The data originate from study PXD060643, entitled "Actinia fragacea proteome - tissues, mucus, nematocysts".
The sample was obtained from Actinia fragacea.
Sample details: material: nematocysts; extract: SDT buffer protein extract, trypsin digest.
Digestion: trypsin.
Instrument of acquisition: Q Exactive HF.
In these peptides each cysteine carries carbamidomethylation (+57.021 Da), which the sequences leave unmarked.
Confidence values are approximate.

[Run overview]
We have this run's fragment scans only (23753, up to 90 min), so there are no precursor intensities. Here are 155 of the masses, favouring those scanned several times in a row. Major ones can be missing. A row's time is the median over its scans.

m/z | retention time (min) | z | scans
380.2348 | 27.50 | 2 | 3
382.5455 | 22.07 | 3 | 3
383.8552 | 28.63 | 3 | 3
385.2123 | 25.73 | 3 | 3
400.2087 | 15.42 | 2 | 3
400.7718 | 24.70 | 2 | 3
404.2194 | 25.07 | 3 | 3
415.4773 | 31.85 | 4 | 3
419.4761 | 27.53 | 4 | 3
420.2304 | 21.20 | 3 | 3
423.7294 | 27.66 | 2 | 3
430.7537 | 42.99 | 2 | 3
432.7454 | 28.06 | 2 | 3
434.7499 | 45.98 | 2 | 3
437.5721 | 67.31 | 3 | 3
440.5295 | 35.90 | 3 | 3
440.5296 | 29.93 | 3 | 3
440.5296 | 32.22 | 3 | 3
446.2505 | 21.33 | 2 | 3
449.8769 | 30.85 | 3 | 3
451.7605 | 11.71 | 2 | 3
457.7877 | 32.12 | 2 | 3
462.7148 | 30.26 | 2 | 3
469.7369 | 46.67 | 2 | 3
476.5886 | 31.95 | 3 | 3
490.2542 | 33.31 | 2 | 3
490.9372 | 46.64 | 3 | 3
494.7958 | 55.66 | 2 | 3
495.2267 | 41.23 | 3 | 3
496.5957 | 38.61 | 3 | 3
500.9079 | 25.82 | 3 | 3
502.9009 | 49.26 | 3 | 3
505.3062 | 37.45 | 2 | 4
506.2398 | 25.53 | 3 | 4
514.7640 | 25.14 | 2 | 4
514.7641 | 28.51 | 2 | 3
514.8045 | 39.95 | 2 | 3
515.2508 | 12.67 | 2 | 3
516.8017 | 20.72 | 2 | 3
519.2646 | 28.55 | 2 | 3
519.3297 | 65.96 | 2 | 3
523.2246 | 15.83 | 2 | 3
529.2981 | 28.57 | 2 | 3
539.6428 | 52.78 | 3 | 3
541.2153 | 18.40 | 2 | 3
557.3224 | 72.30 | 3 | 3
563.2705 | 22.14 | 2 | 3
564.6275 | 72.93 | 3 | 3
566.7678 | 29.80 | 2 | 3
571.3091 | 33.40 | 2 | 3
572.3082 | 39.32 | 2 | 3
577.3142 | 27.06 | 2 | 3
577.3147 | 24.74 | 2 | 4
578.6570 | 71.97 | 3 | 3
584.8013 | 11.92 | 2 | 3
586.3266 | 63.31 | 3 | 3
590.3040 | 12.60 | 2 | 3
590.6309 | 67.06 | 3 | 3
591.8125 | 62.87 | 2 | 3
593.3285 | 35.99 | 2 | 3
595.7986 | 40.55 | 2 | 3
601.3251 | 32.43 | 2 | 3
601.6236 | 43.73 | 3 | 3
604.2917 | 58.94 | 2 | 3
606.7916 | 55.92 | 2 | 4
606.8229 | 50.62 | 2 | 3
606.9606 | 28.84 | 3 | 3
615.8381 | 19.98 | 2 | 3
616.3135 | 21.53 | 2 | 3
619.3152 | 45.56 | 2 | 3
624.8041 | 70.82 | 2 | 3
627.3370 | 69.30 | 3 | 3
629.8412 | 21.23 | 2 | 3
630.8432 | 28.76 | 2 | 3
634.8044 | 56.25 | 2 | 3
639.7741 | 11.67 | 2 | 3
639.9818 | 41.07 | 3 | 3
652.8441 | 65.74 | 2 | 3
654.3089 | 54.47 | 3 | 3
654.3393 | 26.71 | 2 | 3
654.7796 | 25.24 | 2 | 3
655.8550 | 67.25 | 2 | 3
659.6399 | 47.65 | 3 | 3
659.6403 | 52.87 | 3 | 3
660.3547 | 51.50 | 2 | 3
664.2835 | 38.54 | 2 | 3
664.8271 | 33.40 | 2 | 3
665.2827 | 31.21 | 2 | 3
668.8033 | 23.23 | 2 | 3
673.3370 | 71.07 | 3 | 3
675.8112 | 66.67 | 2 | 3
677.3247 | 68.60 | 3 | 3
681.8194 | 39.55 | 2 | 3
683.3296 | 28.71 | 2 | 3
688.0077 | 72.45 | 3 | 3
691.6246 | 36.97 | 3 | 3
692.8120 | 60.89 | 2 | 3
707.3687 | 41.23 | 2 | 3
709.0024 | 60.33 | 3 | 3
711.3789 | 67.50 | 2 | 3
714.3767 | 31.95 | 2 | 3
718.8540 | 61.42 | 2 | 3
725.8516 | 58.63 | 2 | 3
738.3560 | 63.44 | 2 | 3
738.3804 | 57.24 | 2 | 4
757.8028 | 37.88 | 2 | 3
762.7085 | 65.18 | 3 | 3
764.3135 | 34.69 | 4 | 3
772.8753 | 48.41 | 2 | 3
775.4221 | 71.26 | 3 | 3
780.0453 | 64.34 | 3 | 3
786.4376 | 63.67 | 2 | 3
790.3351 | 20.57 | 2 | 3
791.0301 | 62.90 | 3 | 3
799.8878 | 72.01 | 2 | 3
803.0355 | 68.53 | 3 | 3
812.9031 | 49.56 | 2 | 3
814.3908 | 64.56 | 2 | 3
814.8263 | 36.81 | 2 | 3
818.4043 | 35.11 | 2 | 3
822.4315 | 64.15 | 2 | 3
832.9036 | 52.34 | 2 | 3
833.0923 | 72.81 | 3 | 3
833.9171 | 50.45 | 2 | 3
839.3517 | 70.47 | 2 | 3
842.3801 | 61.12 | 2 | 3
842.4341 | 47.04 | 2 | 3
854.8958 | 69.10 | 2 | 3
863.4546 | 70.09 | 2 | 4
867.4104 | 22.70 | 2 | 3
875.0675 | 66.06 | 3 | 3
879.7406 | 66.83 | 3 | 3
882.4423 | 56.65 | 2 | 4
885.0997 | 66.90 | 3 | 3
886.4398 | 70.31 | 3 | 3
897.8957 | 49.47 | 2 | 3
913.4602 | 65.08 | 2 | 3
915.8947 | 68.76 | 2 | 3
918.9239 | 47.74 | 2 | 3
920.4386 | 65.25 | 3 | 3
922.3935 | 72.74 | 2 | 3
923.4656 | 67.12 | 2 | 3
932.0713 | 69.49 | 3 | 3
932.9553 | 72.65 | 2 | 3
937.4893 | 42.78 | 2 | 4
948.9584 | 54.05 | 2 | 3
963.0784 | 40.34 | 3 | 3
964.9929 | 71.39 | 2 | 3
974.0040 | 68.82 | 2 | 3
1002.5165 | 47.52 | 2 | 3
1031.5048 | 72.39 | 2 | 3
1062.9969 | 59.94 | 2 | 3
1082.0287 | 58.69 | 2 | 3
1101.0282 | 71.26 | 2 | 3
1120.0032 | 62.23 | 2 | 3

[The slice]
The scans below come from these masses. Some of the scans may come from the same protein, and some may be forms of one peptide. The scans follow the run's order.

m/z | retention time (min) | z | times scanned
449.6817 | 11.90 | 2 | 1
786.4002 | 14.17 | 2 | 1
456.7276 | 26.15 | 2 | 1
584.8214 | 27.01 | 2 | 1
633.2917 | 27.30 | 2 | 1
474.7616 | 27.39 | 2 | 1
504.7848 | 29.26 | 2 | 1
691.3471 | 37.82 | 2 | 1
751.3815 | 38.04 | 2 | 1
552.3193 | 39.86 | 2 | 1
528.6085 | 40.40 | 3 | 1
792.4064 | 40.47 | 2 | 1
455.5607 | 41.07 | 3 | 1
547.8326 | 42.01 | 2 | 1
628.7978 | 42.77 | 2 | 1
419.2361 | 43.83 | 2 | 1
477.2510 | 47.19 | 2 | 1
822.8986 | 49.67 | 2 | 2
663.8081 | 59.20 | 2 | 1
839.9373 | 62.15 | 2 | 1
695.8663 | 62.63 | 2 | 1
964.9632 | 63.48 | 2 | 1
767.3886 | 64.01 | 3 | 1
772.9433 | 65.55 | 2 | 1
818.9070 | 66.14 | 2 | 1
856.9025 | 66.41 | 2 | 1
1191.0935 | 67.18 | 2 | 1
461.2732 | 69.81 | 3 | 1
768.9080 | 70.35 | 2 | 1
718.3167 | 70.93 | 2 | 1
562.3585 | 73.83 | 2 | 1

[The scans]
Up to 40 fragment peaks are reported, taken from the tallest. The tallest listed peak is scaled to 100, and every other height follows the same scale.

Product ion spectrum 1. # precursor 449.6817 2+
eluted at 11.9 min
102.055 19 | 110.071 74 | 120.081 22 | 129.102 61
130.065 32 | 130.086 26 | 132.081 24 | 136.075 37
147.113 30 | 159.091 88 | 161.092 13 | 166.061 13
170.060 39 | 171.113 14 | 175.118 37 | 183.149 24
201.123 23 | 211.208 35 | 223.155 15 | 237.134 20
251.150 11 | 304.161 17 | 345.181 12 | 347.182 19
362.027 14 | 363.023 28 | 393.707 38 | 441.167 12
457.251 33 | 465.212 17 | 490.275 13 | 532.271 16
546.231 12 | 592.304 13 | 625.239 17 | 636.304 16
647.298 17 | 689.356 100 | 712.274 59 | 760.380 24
What each peak is:
y1: 147.113
y4: 465.212
y5: 625.239
y6: 712.274
y1-H2O: 129.102
y1-NH3: 130.086
y2-NH3: 201.123
prec-NH3(2+): 441.167
imm(W): 159.091
What it could be: {"WSCCSAK": 0.99}

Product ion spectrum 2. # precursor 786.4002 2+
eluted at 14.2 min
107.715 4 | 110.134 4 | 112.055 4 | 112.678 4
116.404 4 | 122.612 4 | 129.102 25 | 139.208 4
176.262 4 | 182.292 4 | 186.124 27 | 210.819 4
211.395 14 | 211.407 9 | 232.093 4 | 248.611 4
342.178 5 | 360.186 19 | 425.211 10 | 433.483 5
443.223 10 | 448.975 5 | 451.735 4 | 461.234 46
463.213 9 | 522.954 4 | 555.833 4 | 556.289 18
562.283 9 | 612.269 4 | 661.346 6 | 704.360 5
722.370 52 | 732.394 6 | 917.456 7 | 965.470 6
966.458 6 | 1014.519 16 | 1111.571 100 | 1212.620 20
What each peak is:
y5: 463.213
y6: 562.283
y7: 661.346
y8: 732.394
y11: 1014.519
y12: 1111.571
y12(2+): 556.289
y13: 1212.620
b3: 232.093
b4: 360.186
b5: 461.234
y1-H2O: 129.102
b4-H2O: 342.178
b5-H2O: 443.223
internal GK: 186.124
What it could be: {"SSGKTPPANAVVGGSDK": 0.90}

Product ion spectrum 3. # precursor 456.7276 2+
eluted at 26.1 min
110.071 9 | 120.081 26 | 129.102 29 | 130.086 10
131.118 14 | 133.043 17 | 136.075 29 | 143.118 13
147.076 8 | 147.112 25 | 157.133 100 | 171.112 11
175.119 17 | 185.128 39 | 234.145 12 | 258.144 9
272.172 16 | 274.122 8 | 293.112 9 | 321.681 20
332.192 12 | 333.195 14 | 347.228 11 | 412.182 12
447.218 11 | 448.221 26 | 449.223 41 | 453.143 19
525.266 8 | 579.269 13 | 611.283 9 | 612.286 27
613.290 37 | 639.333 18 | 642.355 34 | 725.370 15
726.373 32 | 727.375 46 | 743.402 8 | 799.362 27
What each peak is:
y1: 147.112
y2: 234.145
y3: 347.228
y5: 639.333
y6: 799.362
b2: 274.122
y1-H2O: 129.102
y1-NH3: 130.086
imm(C(cam)): 133.043
imm(Y): 136.075
What it could be: {"ICYEISK": 0.99}

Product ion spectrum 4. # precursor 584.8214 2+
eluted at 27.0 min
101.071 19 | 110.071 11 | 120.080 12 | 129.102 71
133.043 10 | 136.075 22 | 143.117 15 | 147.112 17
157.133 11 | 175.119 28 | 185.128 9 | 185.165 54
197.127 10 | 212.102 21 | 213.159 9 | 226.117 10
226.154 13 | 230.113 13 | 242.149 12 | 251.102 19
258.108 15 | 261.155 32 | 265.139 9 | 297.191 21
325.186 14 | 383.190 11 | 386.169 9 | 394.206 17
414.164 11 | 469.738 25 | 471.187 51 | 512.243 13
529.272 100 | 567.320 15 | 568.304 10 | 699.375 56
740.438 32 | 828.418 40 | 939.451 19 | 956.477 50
What each peak is:
y1: 175.119
y4: 529.272
y6: 699.375
y7: 828.418
y8: 956.477
b2: 213.159
y4-NH3: 512.243
y8-NH3: 939.451
y8-H2O(2+): 469.738
a2: 185.165
internal PQ: 226.117
internal QE-CO: 230.113
internal IQ: 242.149
internal QE: 258.108
imm(Q): 101.071
What it could be: {"VIQEGIPQER": 0.99}

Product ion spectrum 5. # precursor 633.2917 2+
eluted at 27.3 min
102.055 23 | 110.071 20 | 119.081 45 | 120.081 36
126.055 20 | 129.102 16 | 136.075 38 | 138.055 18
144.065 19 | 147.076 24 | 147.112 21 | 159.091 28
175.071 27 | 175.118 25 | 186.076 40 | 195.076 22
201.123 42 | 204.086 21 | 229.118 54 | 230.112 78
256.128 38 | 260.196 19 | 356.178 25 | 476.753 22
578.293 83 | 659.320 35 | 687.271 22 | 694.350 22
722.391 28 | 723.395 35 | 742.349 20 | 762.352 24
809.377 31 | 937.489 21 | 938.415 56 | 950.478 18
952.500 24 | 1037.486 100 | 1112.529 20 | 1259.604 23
What each peak is: none
What it could be: none found

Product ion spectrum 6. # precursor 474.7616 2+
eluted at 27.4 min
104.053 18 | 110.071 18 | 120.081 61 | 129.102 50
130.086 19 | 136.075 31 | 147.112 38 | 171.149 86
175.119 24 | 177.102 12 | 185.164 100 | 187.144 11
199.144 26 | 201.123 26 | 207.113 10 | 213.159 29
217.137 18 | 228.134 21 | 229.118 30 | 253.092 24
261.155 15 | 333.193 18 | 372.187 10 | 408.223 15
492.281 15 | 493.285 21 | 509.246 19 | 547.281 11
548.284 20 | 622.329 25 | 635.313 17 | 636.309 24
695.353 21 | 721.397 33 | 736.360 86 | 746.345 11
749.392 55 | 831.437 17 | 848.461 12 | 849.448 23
What each peak is:
y1: 147.112
y2: 333.193
y4: 548.284
y5: 635.313
y6: 736.360
y7: 849.448
b2: 213.159
y1-H2O: 129.102
y1-NH3: 130.086
y7-H2O: 831.437
a2: 185.164
What it could be: {"VLTSTNWK": 0.99}

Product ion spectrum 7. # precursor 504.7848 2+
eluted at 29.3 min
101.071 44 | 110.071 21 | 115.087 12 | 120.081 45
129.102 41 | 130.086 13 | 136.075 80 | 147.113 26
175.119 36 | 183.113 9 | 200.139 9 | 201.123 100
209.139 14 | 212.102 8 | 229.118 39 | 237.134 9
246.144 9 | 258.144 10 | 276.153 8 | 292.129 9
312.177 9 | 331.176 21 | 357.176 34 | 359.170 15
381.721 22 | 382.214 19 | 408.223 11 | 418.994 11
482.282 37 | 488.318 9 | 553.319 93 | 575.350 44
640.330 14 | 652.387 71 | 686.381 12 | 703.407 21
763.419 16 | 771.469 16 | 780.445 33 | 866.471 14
What each peak is:
y1: 175.119
y2: 312.177
y4: 482.282
y5: 553.319
y6: 652.387
y7: 780.445
b2: 229.118
b3: 357.176
y7-NH3: 763.419
y7-NH3(2+): 382.214
a2: 201.123
imm(Q): 101.071
imm(H): 110.071
What it could be: {"DLQVAGLHR": 0.99}

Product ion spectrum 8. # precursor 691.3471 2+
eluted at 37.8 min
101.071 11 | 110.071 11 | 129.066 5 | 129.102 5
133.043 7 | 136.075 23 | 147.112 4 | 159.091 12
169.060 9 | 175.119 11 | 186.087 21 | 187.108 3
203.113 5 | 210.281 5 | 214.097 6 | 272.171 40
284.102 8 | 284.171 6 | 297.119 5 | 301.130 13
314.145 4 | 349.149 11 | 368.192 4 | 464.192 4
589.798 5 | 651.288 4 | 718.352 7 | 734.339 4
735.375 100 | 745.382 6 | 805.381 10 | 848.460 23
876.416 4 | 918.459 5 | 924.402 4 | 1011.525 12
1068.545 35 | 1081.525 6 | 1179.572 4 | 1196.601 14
What each peak is:
y1: 175.119
y6: 735.375
y6(2+): 368.192
y7: 848.460
y8: 1011.525
y9: 1068.545
y10: 1196.601
b2: 186.087
b3: 314.145
y6-NH3: 718.352
y10-NH3: 1179.572
y10-H2O(2+): 589.798
b2-NH3: 169.060
b3-NH3: 297.119
internal QGY: 349.149
imm(Q): 101.071
imm(Y): 136.075
What it could be: {"GQQGYIPSNYVR": 0.99}

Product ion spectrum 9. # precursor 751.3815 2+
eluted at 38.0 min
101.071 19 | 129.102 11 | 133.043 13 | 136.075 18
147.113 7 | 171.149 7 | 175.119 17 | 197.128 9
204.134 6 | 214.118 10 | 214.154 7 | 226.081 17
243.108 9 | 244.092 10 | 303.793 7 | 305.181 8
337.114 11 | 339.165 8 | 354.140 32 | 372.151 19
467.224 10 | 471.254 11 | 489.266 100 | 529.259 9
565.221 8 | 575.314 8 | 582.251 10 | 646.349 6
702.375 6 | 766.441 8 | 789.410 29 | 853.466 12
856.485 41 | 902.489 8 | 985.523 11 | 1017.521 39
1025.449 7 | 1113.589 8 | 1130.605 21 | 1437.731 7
What each peak is:
y1: 147.113
y2: 204.134
y3: 305.181
y5: 489.266
y7: 702.375
y8: 789.410
y9: 902.489
y10: 1017.521
y11: 1130.605
b2: 244.092
b3: 372.151
y1-H2O: 129.102
y5-H2O: 471.254
b2-H2O: 226.081
b3-H2O: 354.140
b4-H2O: 467.224
b5-H2O: 582.251
internal VP: 197.128
internal NV: 214.118
internal NQ: 243.108
imm(Q): 101.071
What it could be: {"ENQIDLSNVPSTGK": 0.99}

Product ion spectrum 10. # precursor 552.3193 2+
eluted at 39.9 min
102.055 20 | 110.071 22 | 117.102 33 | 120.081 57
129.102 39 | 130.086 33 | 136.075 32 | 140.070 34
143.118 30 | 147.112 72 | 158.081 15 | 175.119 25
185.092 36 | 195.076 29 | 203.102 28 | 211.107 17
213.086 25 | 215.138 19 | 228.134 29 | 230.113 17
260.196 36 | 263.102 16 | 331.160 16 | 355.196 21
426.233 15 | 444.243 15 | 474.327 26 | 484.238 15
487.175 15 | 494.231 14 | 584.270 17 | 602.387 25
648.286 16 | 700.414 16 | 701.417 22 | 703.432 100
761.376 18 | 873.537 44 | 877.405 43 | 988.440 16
What each peak is:
y1: 147.112
y2: 260.196
y4: 474.327
y5: 602.387
y6: 703.432
y8: 873.537
y1-H2O: 129.102
y1-NH3: 130.086
b2-H2O: 213.086
b5-H2O: 484.238
a1: 102.055
a2: 203.102
internal TQT: 331.160
internal LTQT: 444.243
What it could be: {"ETGLTQTLIK": 0.99}

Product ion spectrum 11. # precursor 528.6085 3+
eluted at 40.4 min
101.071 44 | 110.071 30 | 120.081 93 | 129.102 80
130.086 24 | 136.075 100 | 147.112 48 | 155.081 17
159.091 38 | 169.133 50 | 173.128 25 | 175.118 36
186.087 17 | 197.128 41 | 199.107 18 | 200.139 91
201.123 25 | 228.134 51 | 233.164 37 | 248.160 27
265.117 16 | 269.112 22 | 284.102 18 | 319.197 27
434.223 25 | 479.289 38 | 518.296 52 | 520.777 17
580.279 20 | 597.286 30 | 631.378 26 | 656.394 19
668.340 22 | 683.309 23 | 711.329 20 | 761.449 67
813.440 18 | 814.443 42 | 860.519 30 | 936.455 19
What each peak is:
y1: 147.112
y2: 248.160
y3: 319.197
y4: 434.223
y5: 597.286
y6: 711.329
b4: 518.296
b5: 631.378
y1-H2O: 129.102
y1-NH3: 130.086
imm(Q): 101.071
imm(F): 120.081
imm(Y): 136.075
What it could be: {"KLEFLNQNYDATK": 0.99}

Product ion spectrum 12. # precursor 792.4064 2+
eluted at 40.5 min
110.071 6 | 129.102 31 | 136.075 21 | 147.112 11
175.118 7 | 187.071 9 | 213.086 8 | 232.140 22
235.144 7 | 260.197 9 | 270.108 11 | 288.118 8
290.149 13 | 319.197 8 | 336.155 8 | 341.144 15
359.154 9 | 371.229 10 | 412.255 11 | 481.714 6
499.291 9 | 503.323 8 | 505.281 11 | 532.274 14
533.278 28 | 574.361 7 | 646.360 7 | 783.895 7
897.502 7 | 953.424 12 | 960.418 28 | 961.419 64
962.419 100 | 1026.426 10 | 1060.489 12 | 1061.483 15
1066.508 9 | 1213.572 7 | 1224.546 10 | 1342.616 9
What each peak is:
y1: 147.112
y3: 319.197
y8: 953.424
y9: 1066.508
y10: 1213.572
y11: 1342.616
b3: 371.229
y1-H2O: 129.102
prec-NH3(2+): 783.895
imm(Y): 136.075
What it could be: {"KLEFLNQNYDATK": 0.99}

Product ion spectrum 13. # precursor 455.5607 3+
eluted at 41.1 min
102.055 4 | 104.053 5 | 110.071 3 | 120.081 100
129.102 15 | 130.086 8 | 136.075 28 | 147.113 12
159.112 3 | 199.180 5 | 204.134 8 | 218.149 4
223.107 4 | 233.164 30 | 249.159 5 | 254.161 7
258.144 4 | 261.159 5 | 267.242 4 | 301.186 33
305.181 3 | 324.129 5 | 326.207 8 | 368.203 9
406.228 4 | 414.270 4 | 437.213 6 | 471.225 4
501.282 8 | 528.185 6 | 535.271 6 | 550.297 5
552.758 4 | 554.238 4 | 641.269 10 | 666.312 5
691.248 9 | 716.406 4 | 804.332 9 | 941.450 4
What each peak is:
y1: 147.113
y2: 204.134
y3: 301.186
y4: 414.270
y9: 941.450
y9(2+): 471.225
y10(2+): 552.758
b2: 261.159
y1-H2O: 129.102
y1-NH3: 130.086
a2: 233.164
imm(M): 104.053
imm(H): 110.071
imm(F): 120.081
imm(Y): 136.075
What it could be: {"FLYSDGHMIPGK": 0.99}

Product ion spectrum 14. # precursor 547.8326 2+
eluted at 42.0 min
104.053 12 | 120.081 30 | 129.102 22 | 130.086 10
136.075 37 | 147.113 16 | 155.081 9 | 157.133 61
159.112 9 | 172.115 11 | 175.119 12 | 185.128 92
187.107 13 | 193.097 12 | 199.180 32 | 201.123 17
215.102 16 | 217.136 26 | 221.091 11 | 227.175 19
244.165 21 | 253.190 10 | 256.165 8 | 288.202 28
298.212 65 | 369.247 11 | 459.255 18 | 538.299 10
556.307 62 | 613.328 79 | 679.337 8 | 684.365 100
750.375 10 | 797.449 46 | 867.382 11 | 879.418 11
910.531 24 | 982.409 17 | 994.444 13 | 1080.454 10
What each peak is:
y1: 147.113
y5: 459.255
y6: 556.307
y7: 613.328
y8: 684.365
y9: 797.449
y10: 910.531
b2: 185.128
b3: 298.212
y1-H2O: 129.102
y1-NH3: 130.086
y2-NH3: 187.107
y6-H2O: 538.299
a2: 157.133
internal GP: 155.081
internal IL-CO: 199.180
internal IL: 227.175
What it could be: {"AILLAGPPGTGK": 0.99}

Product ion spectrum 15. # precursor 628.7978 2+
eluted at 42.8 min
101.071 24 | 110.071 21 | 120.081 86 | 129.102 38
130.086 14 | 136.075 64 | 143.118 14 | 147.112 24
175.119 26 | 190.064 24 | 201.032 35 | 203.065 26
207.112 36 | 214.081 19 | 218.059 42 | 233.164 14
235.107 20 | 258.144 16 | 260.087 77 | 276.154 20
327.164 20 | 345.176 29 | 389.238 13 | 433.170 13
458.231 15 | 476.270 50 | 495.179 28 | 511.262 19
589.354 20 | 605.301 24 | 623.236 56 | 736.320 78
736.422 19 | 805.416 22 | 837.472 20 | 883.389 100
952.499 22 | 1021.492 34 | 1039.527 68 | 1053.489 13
What each peak is:
y1: 147.112
y2: 276.154
y3: 389.238
y4: 476.270
y5: 589.354
y6: 736.422
y7: 837.472
y8: 952.499
y9: 1039.527
b2: 218.059
y1-H2O: 129.102
y1-NH3: 130.086
y2-H2O: 258.144
y9-H2O(2+): 511.262
a2: 190.064
imm(F): 120.081
What it could be: {"GCSDTFISIEK": 0.99}
Likely interfering peptide: SDGLFLQCCR/2 at m/z 628.28, with y1 175.119, b2 203.065, b3 260.087, y3 495.179, y4 623.236, y5 736.320, y6 883.389, y8 1053.489

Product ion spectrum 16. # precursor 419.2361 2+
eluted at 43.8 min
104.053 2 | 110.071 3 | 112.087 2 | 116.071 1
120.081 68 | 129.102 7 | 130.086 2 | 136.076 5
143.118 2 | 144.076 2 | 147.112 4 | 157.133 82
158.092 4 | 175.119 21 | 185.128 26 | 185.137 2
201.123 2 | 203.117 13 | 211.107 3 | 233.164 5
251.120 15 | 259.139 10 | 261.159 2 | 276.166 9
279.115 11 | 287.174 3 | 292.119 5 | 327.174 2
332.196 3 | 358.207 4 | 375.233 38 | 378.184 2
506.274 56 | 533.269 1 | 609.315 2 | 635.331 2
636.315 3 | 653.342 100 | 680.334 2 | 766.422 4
What each peak is:
y1: 175.119
y2: 276.166
y3: 375.233
y4: 506.274
y5: 653.342
y5(2+): 327.174
y6: 766.422
b2: 185.128
b3: 332.196
y1-NH3: 158.092
y2-NH3: 259.139
y3-NH3: 358.207
y5-H2O: 635.331
y5-NH3: 636.315
a2: 157.133
internal VT: 201.123
internal LF-CO: 233.164
internal FM-CO: 251.120
internal LF: 261.159
internal FM: 279.115
internal FMV: 378.184
imm(M): 104.053
imm(R-NH3): 112.087
imm(F): 120.081
What it could be: {"ALFMVTR": 0.99}

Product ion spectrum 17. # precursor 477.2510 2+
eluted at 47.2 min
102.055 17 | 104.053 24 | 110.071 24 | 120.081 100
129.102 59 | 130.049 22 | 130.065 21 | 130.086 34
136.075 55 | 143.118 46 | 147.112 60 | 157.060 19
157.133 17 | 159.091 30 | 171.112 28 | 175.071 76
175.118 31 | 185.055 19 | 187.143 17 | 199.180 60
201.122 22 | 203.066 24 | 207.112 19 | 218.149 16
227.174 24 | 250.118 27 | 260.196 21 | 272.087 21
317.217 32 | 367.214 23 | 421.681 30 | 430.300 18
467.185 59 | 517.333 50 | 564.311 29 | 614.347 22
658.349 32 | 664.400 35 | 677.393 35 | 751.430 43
What each peak is:
y1: 147.112
y2: 260.196
y3: 317.217
y4: 430.300
y5: 517.333
y6: 664.400
y7: 751.430
b2: 203.066
y1-H2O: 129.102
y1-NH3: 130.086
y7-H2O(2+): 367.214
b2-H2O: 185.055
b3-H2O: 272.087
a2: 175.071
internal IG-CO: 143.118
internal IG: 171.112
internal SI: 201.122
imm(F): 120.081
What it could be: {"DSSFSIGLK": 0.99}

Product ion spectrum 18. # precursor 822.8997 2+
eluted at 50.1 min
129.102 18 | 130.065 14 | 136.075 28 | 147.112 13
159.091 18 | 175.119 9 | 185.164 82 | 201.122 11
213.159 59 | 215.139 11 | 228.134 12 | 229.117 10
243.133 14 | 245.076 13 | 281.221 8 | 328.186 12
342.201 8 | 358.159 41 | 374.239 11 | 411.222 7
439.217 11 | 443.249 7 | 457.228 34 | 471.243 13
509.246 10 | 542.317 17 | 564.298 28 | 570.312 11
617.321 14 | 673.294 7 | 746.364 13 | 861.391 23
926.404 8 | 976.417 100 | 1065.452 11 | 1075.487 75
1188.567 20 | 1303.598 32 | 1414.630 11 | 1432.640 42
What each peak is:
y1: 147.112
y3: 374.239
y5: 617.321
y6: 746.364
y7: 861.391
y8: 976.417
y9: 1075.487
y10: 1188.567
y11: 1303.598
y12: 1432.640
b2: 213.159
b3: 342.201
b4: 457.228
b5: 570.312
y1-H2O: 129.102
y12-H2O: 1414.630
b4-H2O: 439.217
a2: 185.164
a5: 542.317
internal DL-CO: 201.122
internal LE-CO: 215.139
internal NI: 228.134
internal DL: 229.117
internal LE: 243.133
internal ED: 245.076
internal DLV: 328.186
internal LED: 358.159
internal LEDL: 471.243
What it could be: {"VLEDLVDDENENIK": 0.99}

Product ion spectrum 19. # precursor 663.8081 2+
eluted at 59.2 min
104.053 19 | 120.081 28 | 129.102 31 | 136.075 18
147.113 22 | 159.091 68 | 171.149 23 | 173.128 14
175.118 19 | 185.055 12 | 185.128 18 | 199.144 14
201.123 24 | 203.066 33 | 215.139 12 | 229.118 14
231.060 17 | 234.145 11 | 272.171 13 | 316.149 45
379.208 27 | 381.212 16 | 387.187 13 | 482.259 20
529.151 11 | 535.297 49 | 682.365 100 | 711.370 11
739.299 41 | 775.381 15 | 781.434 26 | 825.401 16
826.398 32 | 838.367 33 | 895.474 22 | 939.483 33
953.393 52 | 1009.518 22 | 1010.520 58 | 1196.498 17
What each peak is:
y1: 175.118
y3: 379.208
y5: 535.297
y6: 682.365
y7: 781.434
y8: 895.474
y9: 1009.518
b2: 231.060
b5-NH3: 529.151
a2: 203.066
imm(F): 120.081
What it could be: {"DDSNNVFGVGFR": 0.99}

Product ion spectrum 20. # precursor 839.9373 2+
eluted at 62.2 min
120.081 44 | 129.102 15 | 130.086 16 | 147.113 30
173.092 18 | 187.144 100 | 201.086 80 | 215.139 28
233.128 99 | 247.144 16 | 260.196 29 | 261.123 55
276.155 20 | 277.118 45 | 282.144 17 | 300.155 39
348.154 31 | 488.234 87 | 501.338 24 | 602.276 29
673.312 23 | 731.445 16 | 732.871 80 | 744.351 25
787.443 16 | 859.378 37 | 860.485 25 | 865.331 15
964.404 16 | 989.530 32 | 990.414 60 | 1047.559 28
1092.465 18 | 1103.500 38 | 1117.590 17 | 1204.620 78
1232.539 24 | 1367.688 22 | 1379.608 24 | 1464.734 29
What each peak is:
y1: 147.113
y2: 260.196
y4: 501.338
y6: 731.445
y7: 860.485
y8: 989.530
y9: 1117.590
y10: 1204.620
y11: 1367.688
y12: 1464.734
y12(2+): 732.871
b2: 215.139
y1-H2O: 129.102
y1-NH3: 130.086
b6-NH3: 673.312
a2: 187.144
internal PYS: 348.154
What it could be: {"TLPYSQEEMVQIIK": 0.99}

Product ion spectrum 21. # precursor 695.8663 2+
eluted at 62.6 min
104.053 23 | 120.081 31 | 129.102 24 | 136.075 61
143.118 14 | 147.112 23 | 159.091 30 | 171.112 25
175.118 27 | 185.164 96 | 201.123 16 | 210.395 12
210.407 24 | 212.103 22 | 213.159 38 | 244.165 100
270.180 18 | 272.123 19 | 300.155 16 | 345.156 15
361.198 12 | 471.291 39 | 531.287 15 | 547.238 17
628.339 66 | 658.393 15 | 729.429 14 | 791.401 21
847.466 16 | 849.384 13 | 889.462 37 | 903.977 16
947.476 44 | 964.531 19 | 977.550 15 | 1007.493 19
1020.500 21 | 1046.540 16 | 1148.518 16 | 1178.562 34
What each peak is:
y1: 147.112
y2: 244.165
y6: 658.393
y7: 729.429
y8: 889.462
y9: 1020.500
y11: 1178.562
b2: 213.159
b3: 270.180
y1-H2O: 129.102
a2: 185.164
internal CAL: 345.156
imm(M): 104.053
What it could be: {"VLGTMCALMAVPK": 0.99}

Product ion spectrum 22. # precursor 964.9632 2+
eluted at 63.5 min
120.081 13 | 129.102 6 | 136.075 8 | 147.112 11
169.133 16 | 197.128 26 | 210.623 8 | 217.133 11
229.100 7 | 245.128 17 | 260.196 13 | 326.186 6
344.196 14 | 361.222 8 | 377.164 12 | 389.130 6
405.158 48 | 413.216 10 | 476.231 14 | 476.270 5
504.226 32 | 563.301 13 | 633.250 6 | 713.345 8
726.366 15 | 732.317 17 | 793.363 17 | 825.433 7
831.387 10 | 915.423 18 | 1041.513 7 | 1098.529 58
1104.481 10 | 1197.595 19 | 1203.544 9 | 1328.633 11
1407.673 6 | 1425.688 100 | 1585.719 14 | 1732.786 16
What each peak is:
y1: 147.112
y2: 260.196
y4: 476.270
y5: 563.301
y6: 726.366
y7: 825.433
y9: 1041.513
y10: 1098.529
y11: 1197.595
y12: 1328.633
y13: 1425.688
y13(2+): 713.345
y14: 1585.719
y14(2+): 793.363
y15: 1732.786
y16(2+): 915.423
b2: 197.128
b3: 344.196
b4: 504.226
b6: 732.317
b7: 831.387
b10: 1104.481
b11: 1203.544
y1-H2O: 129.102
y13-H2O: 1407.673
b3-H2O: 326.186
a2: 169.133
a4: 476.231
internal PF-CO: 217.133
internal PM: 229.100
internal PF: 245.128
internal CPM: 389.130
internal PFC: 405.158
internal PFCPM: 633.250
imm(F): 120.081
imm(Y): 136.075
What it could be: {"VPFCPMVGSEVYSSEIK": 0.99}

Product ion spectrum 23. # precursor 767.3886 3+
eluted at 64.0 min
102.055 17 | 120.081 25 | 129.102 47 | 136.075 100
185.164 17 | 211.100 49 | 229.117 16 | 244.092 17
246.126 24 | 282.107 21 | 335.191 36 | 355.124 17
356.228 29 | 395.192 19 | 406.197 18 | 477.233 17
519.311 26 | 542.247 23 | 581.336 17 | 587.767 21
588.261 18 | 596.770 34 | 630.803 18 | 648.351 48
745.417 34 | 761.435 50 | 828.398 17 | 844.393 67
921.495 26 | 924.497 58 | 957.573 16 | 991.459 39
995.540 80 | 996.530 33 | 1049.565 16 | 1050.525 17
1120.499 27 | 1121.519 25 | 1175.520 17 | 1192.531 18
What each peak is:
y3: 335.191
y5: 519.311
y6: 648.351
y7: 761.435
y8: 924.497
y9: 995.540
b3: 356.228
b5: 581.336
b7: 828.398
b8: 991.459
b10: 1192.531
b10(2+): 596.770
y1-H2O: 129.102
b10-H2O(2+): 587.767
b10-NH3(2+): 588.261
internal YLE: 406.197
internal AYLE: 477.233
imm(E): 102.055
imm(Y): 136.075
What it could be: {"KLNPQSCYNSLAYLEALSTK": 0.99}

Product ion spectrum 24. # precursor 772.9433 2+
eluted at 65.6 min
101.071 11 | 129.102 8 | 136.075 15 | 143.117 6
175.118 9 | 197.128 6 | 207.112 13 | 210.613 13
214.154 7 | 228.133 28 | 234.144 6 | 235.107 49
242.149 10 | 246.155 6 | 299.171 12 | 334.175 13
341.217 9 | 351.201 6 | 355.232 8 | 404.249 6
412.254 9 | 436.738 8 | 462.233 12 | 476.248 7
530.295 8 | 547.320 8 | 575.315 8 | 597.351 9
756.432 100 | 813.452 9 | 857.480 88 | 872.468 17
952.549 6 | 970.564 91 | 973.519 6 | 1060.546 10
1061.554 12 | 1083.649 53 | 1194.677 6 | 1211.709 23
What each peak is:
y1: 175.118
y2: 246.155
y7: 756.432
y8: 857.480
y9: 970.564
y10: 1083.649
y11: 1211.709
b2: 235.107
b3: 334.175
b4: 462.233
b5: 575.315
y9-H2O: 952.549
y11-NH3: 1194.677
y11-H2O(2+): 597.351
a2: 207.112
a5: 547.320
internal QL-CO: 214.154
internal VQ: 228.133
internal QL: 242.149
internal AVQ: 299.171
internal VQL: 341.217
internal QLL: 355.232
internal AVQL: 412.254
imm(Q): 101.071
imm(Y): 136.075
What it could be: {"YAVQLLTPSNVLAR": 0.99}
Likely interfering peptide: ECKPVIDELGISTPEELGISK/3 at m/z 772.07, with y2 234.144, y4 404.249, y8 872.468, y9 973.519, y10 1060.546

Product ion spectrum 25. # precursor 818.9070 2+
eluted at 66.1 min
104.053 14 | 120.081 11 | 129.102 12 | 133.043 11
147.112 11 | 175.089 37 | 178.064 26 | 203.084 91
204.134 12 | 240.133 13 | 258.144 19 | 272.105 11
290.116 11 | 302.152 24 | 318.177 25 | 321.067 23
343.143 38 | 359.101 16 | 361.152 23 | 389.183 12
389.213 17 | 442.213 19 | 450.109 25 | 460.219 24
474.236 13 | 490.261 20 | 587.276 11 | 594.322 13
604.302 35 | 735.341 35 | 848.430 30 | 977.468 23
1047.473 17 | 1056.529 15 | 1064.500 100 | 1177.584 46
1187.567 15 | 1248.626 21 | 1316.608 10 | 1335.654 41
What each peak is:
y1: 147.112
y2: 204.134
y3: 318.177
y4: 389.213
y5: 490.261
y6: 604.302
y7: 735.341
y8: 848.430
y9: 977.468
y10: 1064.500
y11: 1177.584
y12: 1248.626
y13: 1335.654
b2: 203.084
b3: 302.152
b4: 389.183
b5: 460.219
y1-H2O: 129.102
y6-NH3: 587.276
y10-NH3: 1047.473
b5-H2O: 442.213
a2: 175.089
internal AVS-H2O: 240.133
internal AVS: 258.144
imm(M): 104.053
What it could be: {"MAVSAISELMNTANGK": 0.99}

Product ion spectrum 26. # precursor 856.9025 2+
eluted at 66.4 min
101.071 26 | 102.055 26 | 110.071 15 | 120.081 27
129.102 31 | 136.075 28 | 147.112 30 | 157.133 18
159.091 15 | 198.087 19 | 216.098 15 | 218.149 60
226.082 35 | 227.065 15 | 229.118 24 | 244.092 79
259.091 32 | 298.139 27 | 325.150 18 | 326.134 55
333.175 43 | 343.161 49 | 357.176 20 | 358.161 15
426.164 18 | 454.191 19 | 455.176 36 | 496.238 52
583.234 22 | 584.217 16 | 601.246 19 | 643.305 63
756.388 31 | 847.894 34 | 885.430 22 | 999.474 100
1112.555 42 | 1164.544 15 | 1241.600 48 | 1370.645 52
What each peak is:
y1: 147.112
y2: 218.149
y3: 333.175
y4: 496.238
y5: 643.305
y6: 756.388
y7: 885.430
y8: 999.474
y9: 1112.555
y10: 1241.600
y11: 1370.645
b2: 244.092
b3: 343.161
b5: 601.246
y1-H2O: 129.102
b2-H2O: 226.082
b2-NH3: 227.065
b3-H2O: 325.150
b3-NH3: 326.134
b4-H2O: 454.191
b4-NH3: 455.176
b5-H2O: 583.234
b5-NH3: 584.217
a1: 101.071
a2: 216.098
prec-H2O(2+): 847.894
internal VE: 229.118
internal EE: 259.091
internal EIN: 357.176
internal VEE: 358.161
internal FYD: 426.164
imm(E): 102.055
imm(F): 120.081
imm(Y): 136.075
What it could be: {"QDVEEINELFYDAK": 0.99}

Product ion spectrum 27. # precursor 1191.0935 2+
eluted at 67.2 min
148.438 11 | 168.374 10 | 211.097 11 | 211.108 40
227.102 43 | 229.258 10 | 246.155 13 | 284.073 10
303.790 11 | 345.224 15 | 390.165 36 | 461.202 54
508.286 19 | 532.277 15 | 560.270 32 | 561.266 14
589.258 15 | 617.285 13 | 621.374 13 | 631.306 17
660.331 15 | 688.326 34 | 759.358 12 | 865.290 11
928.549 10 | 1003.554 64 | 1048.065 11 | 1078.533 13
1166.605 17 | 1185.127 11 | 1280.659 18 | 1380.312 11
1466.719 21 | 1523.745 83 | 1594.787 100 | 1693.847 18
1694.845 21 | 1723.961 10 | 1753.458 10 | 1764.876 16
What each peak is:
y2: 246.155
y3: 345.224
y4: 508.286
y5: 621.374
y9: 1003.554
y10: 1166.605
y11: 1280.659
y13: 1466.719
y14: 1523.745
y15: 1594.787
y16: 1693.847
y17: 1764.876
b5: 617.285
b6: 688.326
b2-NH3: 211.108
a6: 660.331
internal PE: 227.102
internal PEY: 390.165
internal PEYA: 461.202
internal PEYAV: 560.270
internal PEYAVA: 631.306
y16 M+1: 1694.845
What it could be: {"QVPEYAVAGGENYPGEVLYVAR": 0.99}

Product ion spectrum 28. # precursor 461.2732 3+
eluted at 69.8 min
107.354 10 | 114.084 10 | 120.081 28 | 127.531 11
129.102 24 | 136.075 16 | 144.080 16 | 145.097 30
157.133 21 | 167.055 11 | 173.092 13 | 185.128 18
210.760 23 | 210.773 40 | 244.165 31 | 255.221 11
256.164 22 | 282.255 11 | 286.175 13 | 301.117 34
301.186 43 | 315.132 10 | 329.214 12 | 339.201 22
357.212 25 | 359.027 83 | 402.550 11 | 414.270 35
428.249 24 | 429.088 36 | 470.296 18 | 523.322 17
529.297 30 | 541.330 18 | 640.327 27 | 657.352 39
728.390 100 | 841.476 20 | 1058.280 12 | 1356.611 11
What each peak is:
y2: 244.165
y3: 301.186
y4: 414.270
y5: 529.297
y6: 657.352
y7: 728.390
y8: 841.476
b2: 173.092
b3: 286.175
b4: 357.212
b5: 470.296
b6: 541.330
y1-H2O: 129.102
y6-NH3: 640.327
b4-H2O: 339.201
b6-H2O: 523.322
a2: 145.097
internal AL-CO: 157.133
internal AL: 185.128
internal ALA: 256.164
internal AQD: 315.132
What it could be: {"TALALAIAQDLGPK": 0.99}

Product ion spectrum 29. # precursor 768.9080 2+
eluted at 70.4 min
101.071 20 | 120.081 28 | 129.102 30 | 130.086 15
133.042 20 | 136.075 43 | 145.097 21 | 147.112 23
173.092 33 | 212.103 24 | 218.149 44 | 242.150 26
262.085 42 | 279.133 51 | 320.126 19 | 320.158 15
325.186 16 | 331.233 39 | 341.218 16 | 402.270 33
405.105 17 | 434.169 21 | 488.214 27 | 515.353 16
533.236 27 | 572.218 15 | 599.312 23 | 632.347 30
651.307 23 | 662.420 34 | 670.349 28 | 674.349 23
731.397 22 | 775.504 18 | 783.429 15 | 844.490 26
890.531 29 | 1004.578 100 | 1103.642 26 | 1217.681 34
What each peak is:
y1: 147.112
y2: 218.149
y3: 331.233
y4: 402.270
y5: 515.353
y6: 662.420
y7: 775.504
y8: 890.531
y9: 1004.578
y10: 1103.642
y11: 1217.681
b2: 173.092
b3: 320.126
b4: 434.169
b5: 533.236
y1-H2O: 129.102
y1-NH3: 130.086
y12-NH3(2+): 674.349
a2: 145.097
internal M[Oxidation]N: 262.085
imm(F): 120.081
What it could be: {"TAM[Oxidation]NVNDIFLAIAK": 0.99}

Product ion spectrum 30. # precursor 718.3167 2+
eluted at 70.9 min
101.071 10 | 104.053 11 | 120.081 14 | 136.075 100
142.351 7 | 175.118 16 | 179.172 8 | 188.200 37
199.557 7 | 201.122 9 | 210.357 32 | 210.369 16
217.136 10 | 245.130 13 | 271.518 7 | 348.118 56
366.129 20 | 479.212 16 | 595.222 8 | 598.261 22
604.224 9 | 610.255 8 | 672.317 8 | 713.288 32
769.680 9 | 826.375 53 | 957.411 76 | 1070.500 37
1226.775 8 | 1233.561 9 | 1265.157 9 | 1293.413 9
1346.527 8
What each peak is:
y1: 175.118
y4: 598.261
y5: 713.288
y6: 826.375
y7: 957.411
y8: 1070.500
y9: 1233.561
b3: 366.129
b4: 479.212
b5: 610.255
b3-H2O: 348.118
internal LM-CO: 217.136
internal LM: 245.130
imm(M): 104.053
imm(Y): 136.075
What it could be: {"DSYLMLDEYMR": 0.99}

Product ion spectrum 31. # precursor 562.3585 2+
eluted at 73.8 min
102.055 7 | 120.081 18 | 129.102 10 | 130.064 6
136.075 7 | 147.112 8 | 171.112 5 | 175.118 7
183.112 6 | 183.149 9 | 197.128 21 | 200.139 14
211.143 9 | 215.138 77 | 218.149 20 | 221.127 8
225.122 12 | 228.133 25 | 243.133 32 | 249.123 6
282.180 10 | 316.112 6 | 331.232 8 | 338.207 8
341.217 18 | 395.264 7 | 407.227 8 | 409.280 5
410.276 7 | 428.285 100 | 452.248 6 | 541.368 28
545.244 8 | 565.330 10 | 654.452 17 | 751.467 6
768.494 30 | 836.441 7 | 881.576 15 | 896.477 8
What each peak is:
y1: 147.112
y2: 218.149
y3: 331.232
y4: 428.285
y5: 541.368
y6: 654.452
y7: 768.494
y8: 881.576
b2: 243.133
y1-H2O: 129.102
y2-H2O: 200.139
y4-H2O: 410.276
y7-NH3: 751.467
b2-H2O: 225.122
b3-H2O: 338.207
b4-H2O: 452.248
b5-H2O: 565.330
a1: 102.055
a2: 215.138
internal LP-CO: 183.149
internal LP: 211.143
internal LN: 228.133
internal PLA: 282.180
internal LLN: 341.217
internal LPLA: 395.264
What it could be: {"ELLNLLPLAK": 0.99}

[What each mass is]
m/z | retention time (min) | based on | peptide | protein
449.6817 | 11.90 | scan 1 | WSCCSAK | Tyrosine-protein kinase (A0A6P8H119)
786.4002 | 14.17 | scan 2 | SSGKTPPANAVVGGSDK | Natterin-4-like (A0A6P8IY19)
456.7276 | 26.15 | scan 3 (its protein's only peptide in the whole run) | ICYEISK | Myelin transcription factor 1-like protein (A0A6P8HUE4) (rests on one peptide)
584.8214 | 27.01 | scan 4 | VIQEGIPQER | Presequence protease, mitochondrial (A0A6P8I4G8)
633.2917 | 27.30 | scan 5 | unknown | -
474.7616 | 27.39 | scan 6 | VLTSTNWK | Tyrosine-protein kinase (A0A6P8H119)
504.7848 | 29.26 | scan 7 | DLQVAGLHR | Rap1 GTPase-GDP dissociation stimulator 1-like isoform X2 (A0A6P8H5F7)
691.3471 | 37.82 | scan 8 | GQQGYIPSNYVR | Tyrosine-protein kinase (A0A6P8H119)
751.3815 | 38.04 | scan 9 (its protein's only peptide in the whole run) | ENQIDLSNVPSTGK | Dihydrolipoamide acetyltransferase component of pyruvate dehydrogenase complex (A0A6P8IQC1) (rests on one peptide)
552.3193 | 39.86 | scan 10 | ETGLTQTLIK | Rap1 GTPase-GDP dissociation stimulator 1-like isoform X2 (A0A6P8H5F7)
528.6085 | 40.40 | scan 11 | KLEFLNQNYDATK | Rap1 GTPase-GDP dissociation stimulator 1-like isoform X2 (A0A6P8H5F7)
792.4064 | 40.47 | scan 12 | KLEFLNQNYDATK | Rap1 GTPase-GDP dissociation stimulator 1-like isoform X2 (A0A6P8H5F7)
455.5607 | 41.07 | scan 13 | FLYSDGHMIPGK | Natterin-4-like (A0A6P8IY19)
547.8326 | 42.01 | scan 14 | AILLAGPPGTGK | RuvB-like helicase (A0A6P8HIC3)
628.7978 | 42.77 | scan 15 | GCSDTFISIEK | Tyrosine-protein kinase (A0A6P8H119)
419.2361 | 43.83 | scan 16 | ALFMVTR | Rap1 GTPase-GDP dissociation stimulator 1-like isoform X2 (A0A6P8H5F7)
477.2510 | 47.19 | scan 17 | DSSFSIGLK | Presequence protease, mitochondrial (A0A6P8I4G8)
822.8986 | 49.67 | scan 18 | VLEDLVDDENENIK | Rap1 GTPase-GDP dissociation stimulator 1-like isoform X2 (A0A6P8H5F7)
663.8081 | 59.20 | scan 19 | DDSNNVFGVGFR | Presequence protease, mitochondrial (A0A6P8I4G8)
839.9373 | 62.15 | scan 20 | TLPYSQEEMVQIIK | RuvB-like helicase (A0A6P8HIC3)
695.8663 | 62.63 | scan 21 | VLGTMCALMAVPK | Rap1 GTPase-GDP dissociation stimulator 1-like isoform X2 (A0A6P8H5F7)
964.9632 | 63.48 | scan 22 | VPFCPMVGSEVYSSEIK | RuvB-like helicase (A0A6P8HIC3)
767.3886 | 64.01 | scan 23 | KLNPQSCYNSLAYLEALSTK | Rap1 GTPase-GDP dissociation stimulator 1-like isoform X2 (A0A6P8H5F7)
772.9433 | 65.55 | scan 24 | YAVQLLTPSNVLAR | RuvB-like helicase (A0A6P8HIC3)
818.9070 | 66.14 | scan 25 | MAVSAISELMNTANGK | Rap1 GTPase-GDP dissociation stimulator 1-like isoform X2 (A0A6P8H5F7)
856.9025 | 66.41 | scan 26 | QDVEEINELFYDAK | RuvB-like helicase (A0A6P8HIC3)
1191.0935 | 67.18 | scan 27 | QVPEYAVAGGENYPGEVLYVAR | Natterin-4-like (A0A6P8IY19)
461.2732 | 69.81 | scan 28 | TALALAIAQDLGPK | RuvB-like helicase (A0A6P8HIC3)
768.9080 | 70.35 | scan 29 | TAM[Oxidation]NVNDIFLAIAK | small monomeric GTPase (A0A6P8HYX7)
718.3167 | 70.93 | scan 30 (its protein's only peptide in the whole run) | DSYLMLDEYMR | S-adenosylmethionine-dependent nucleotide dehydratase RSAD2 (A0A6P8HS46) (rests on one peptide)
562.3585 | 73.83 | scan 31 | ELLNLLPLAK | Rap1 GTPase-GDP dissociation stimulator 1-like isoform X2 (A0A6P8H5F7)

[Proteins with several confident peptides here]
- Scans 1, 6, 8 and 15: 4 peptides of Tyrosine-protein kinase (LOC116286656, A0A6P8H119, Actinia tenebrosa). These scans cover residues 26-33, 133-139, 145-155 and 243-254 of its 637 residues.
- Scans 2, 13 and 27: 3 peptides of Natterin-4-like (LOC116306141, A0A6P8IY19, Actinia tenebrosa). These scans cover residues 36-57, 107-123 and 132-143 of its 204 residues.
- Scans 4, 17 and 19: 3 peptides of Presequence protease, mitochondrial (LOC116298996, A0A6P8I4G8, Actinia tenebrosa). These scans cover residues 92-103, 396-404 and 425-434 of its 976 residues.
- Scans 7, 10, 11, 12, 16, 18, 21, 23, 25 and 31: 9 peptides of Rap1 GTPase-GDP dissociation stimulator 1-like isoform X2 (LOC116288099, A0A6P8H5F7, Actinia tenebrosa). These scans cover residues 140-152, 204-219, 367-376, 429-441, 538-547, 553-572, 578-600 and 603-609 of its 618 residues.
- Scans 14, 20, 22, 24, 26 and 28: 6 peptides of RuvB-like helicase (LOC116289581, A0A6P8HIC3, Actinia tenebrosa). These scans cover residues 65-107, 362-375, 404-417 and 427-440 of its 455 residues.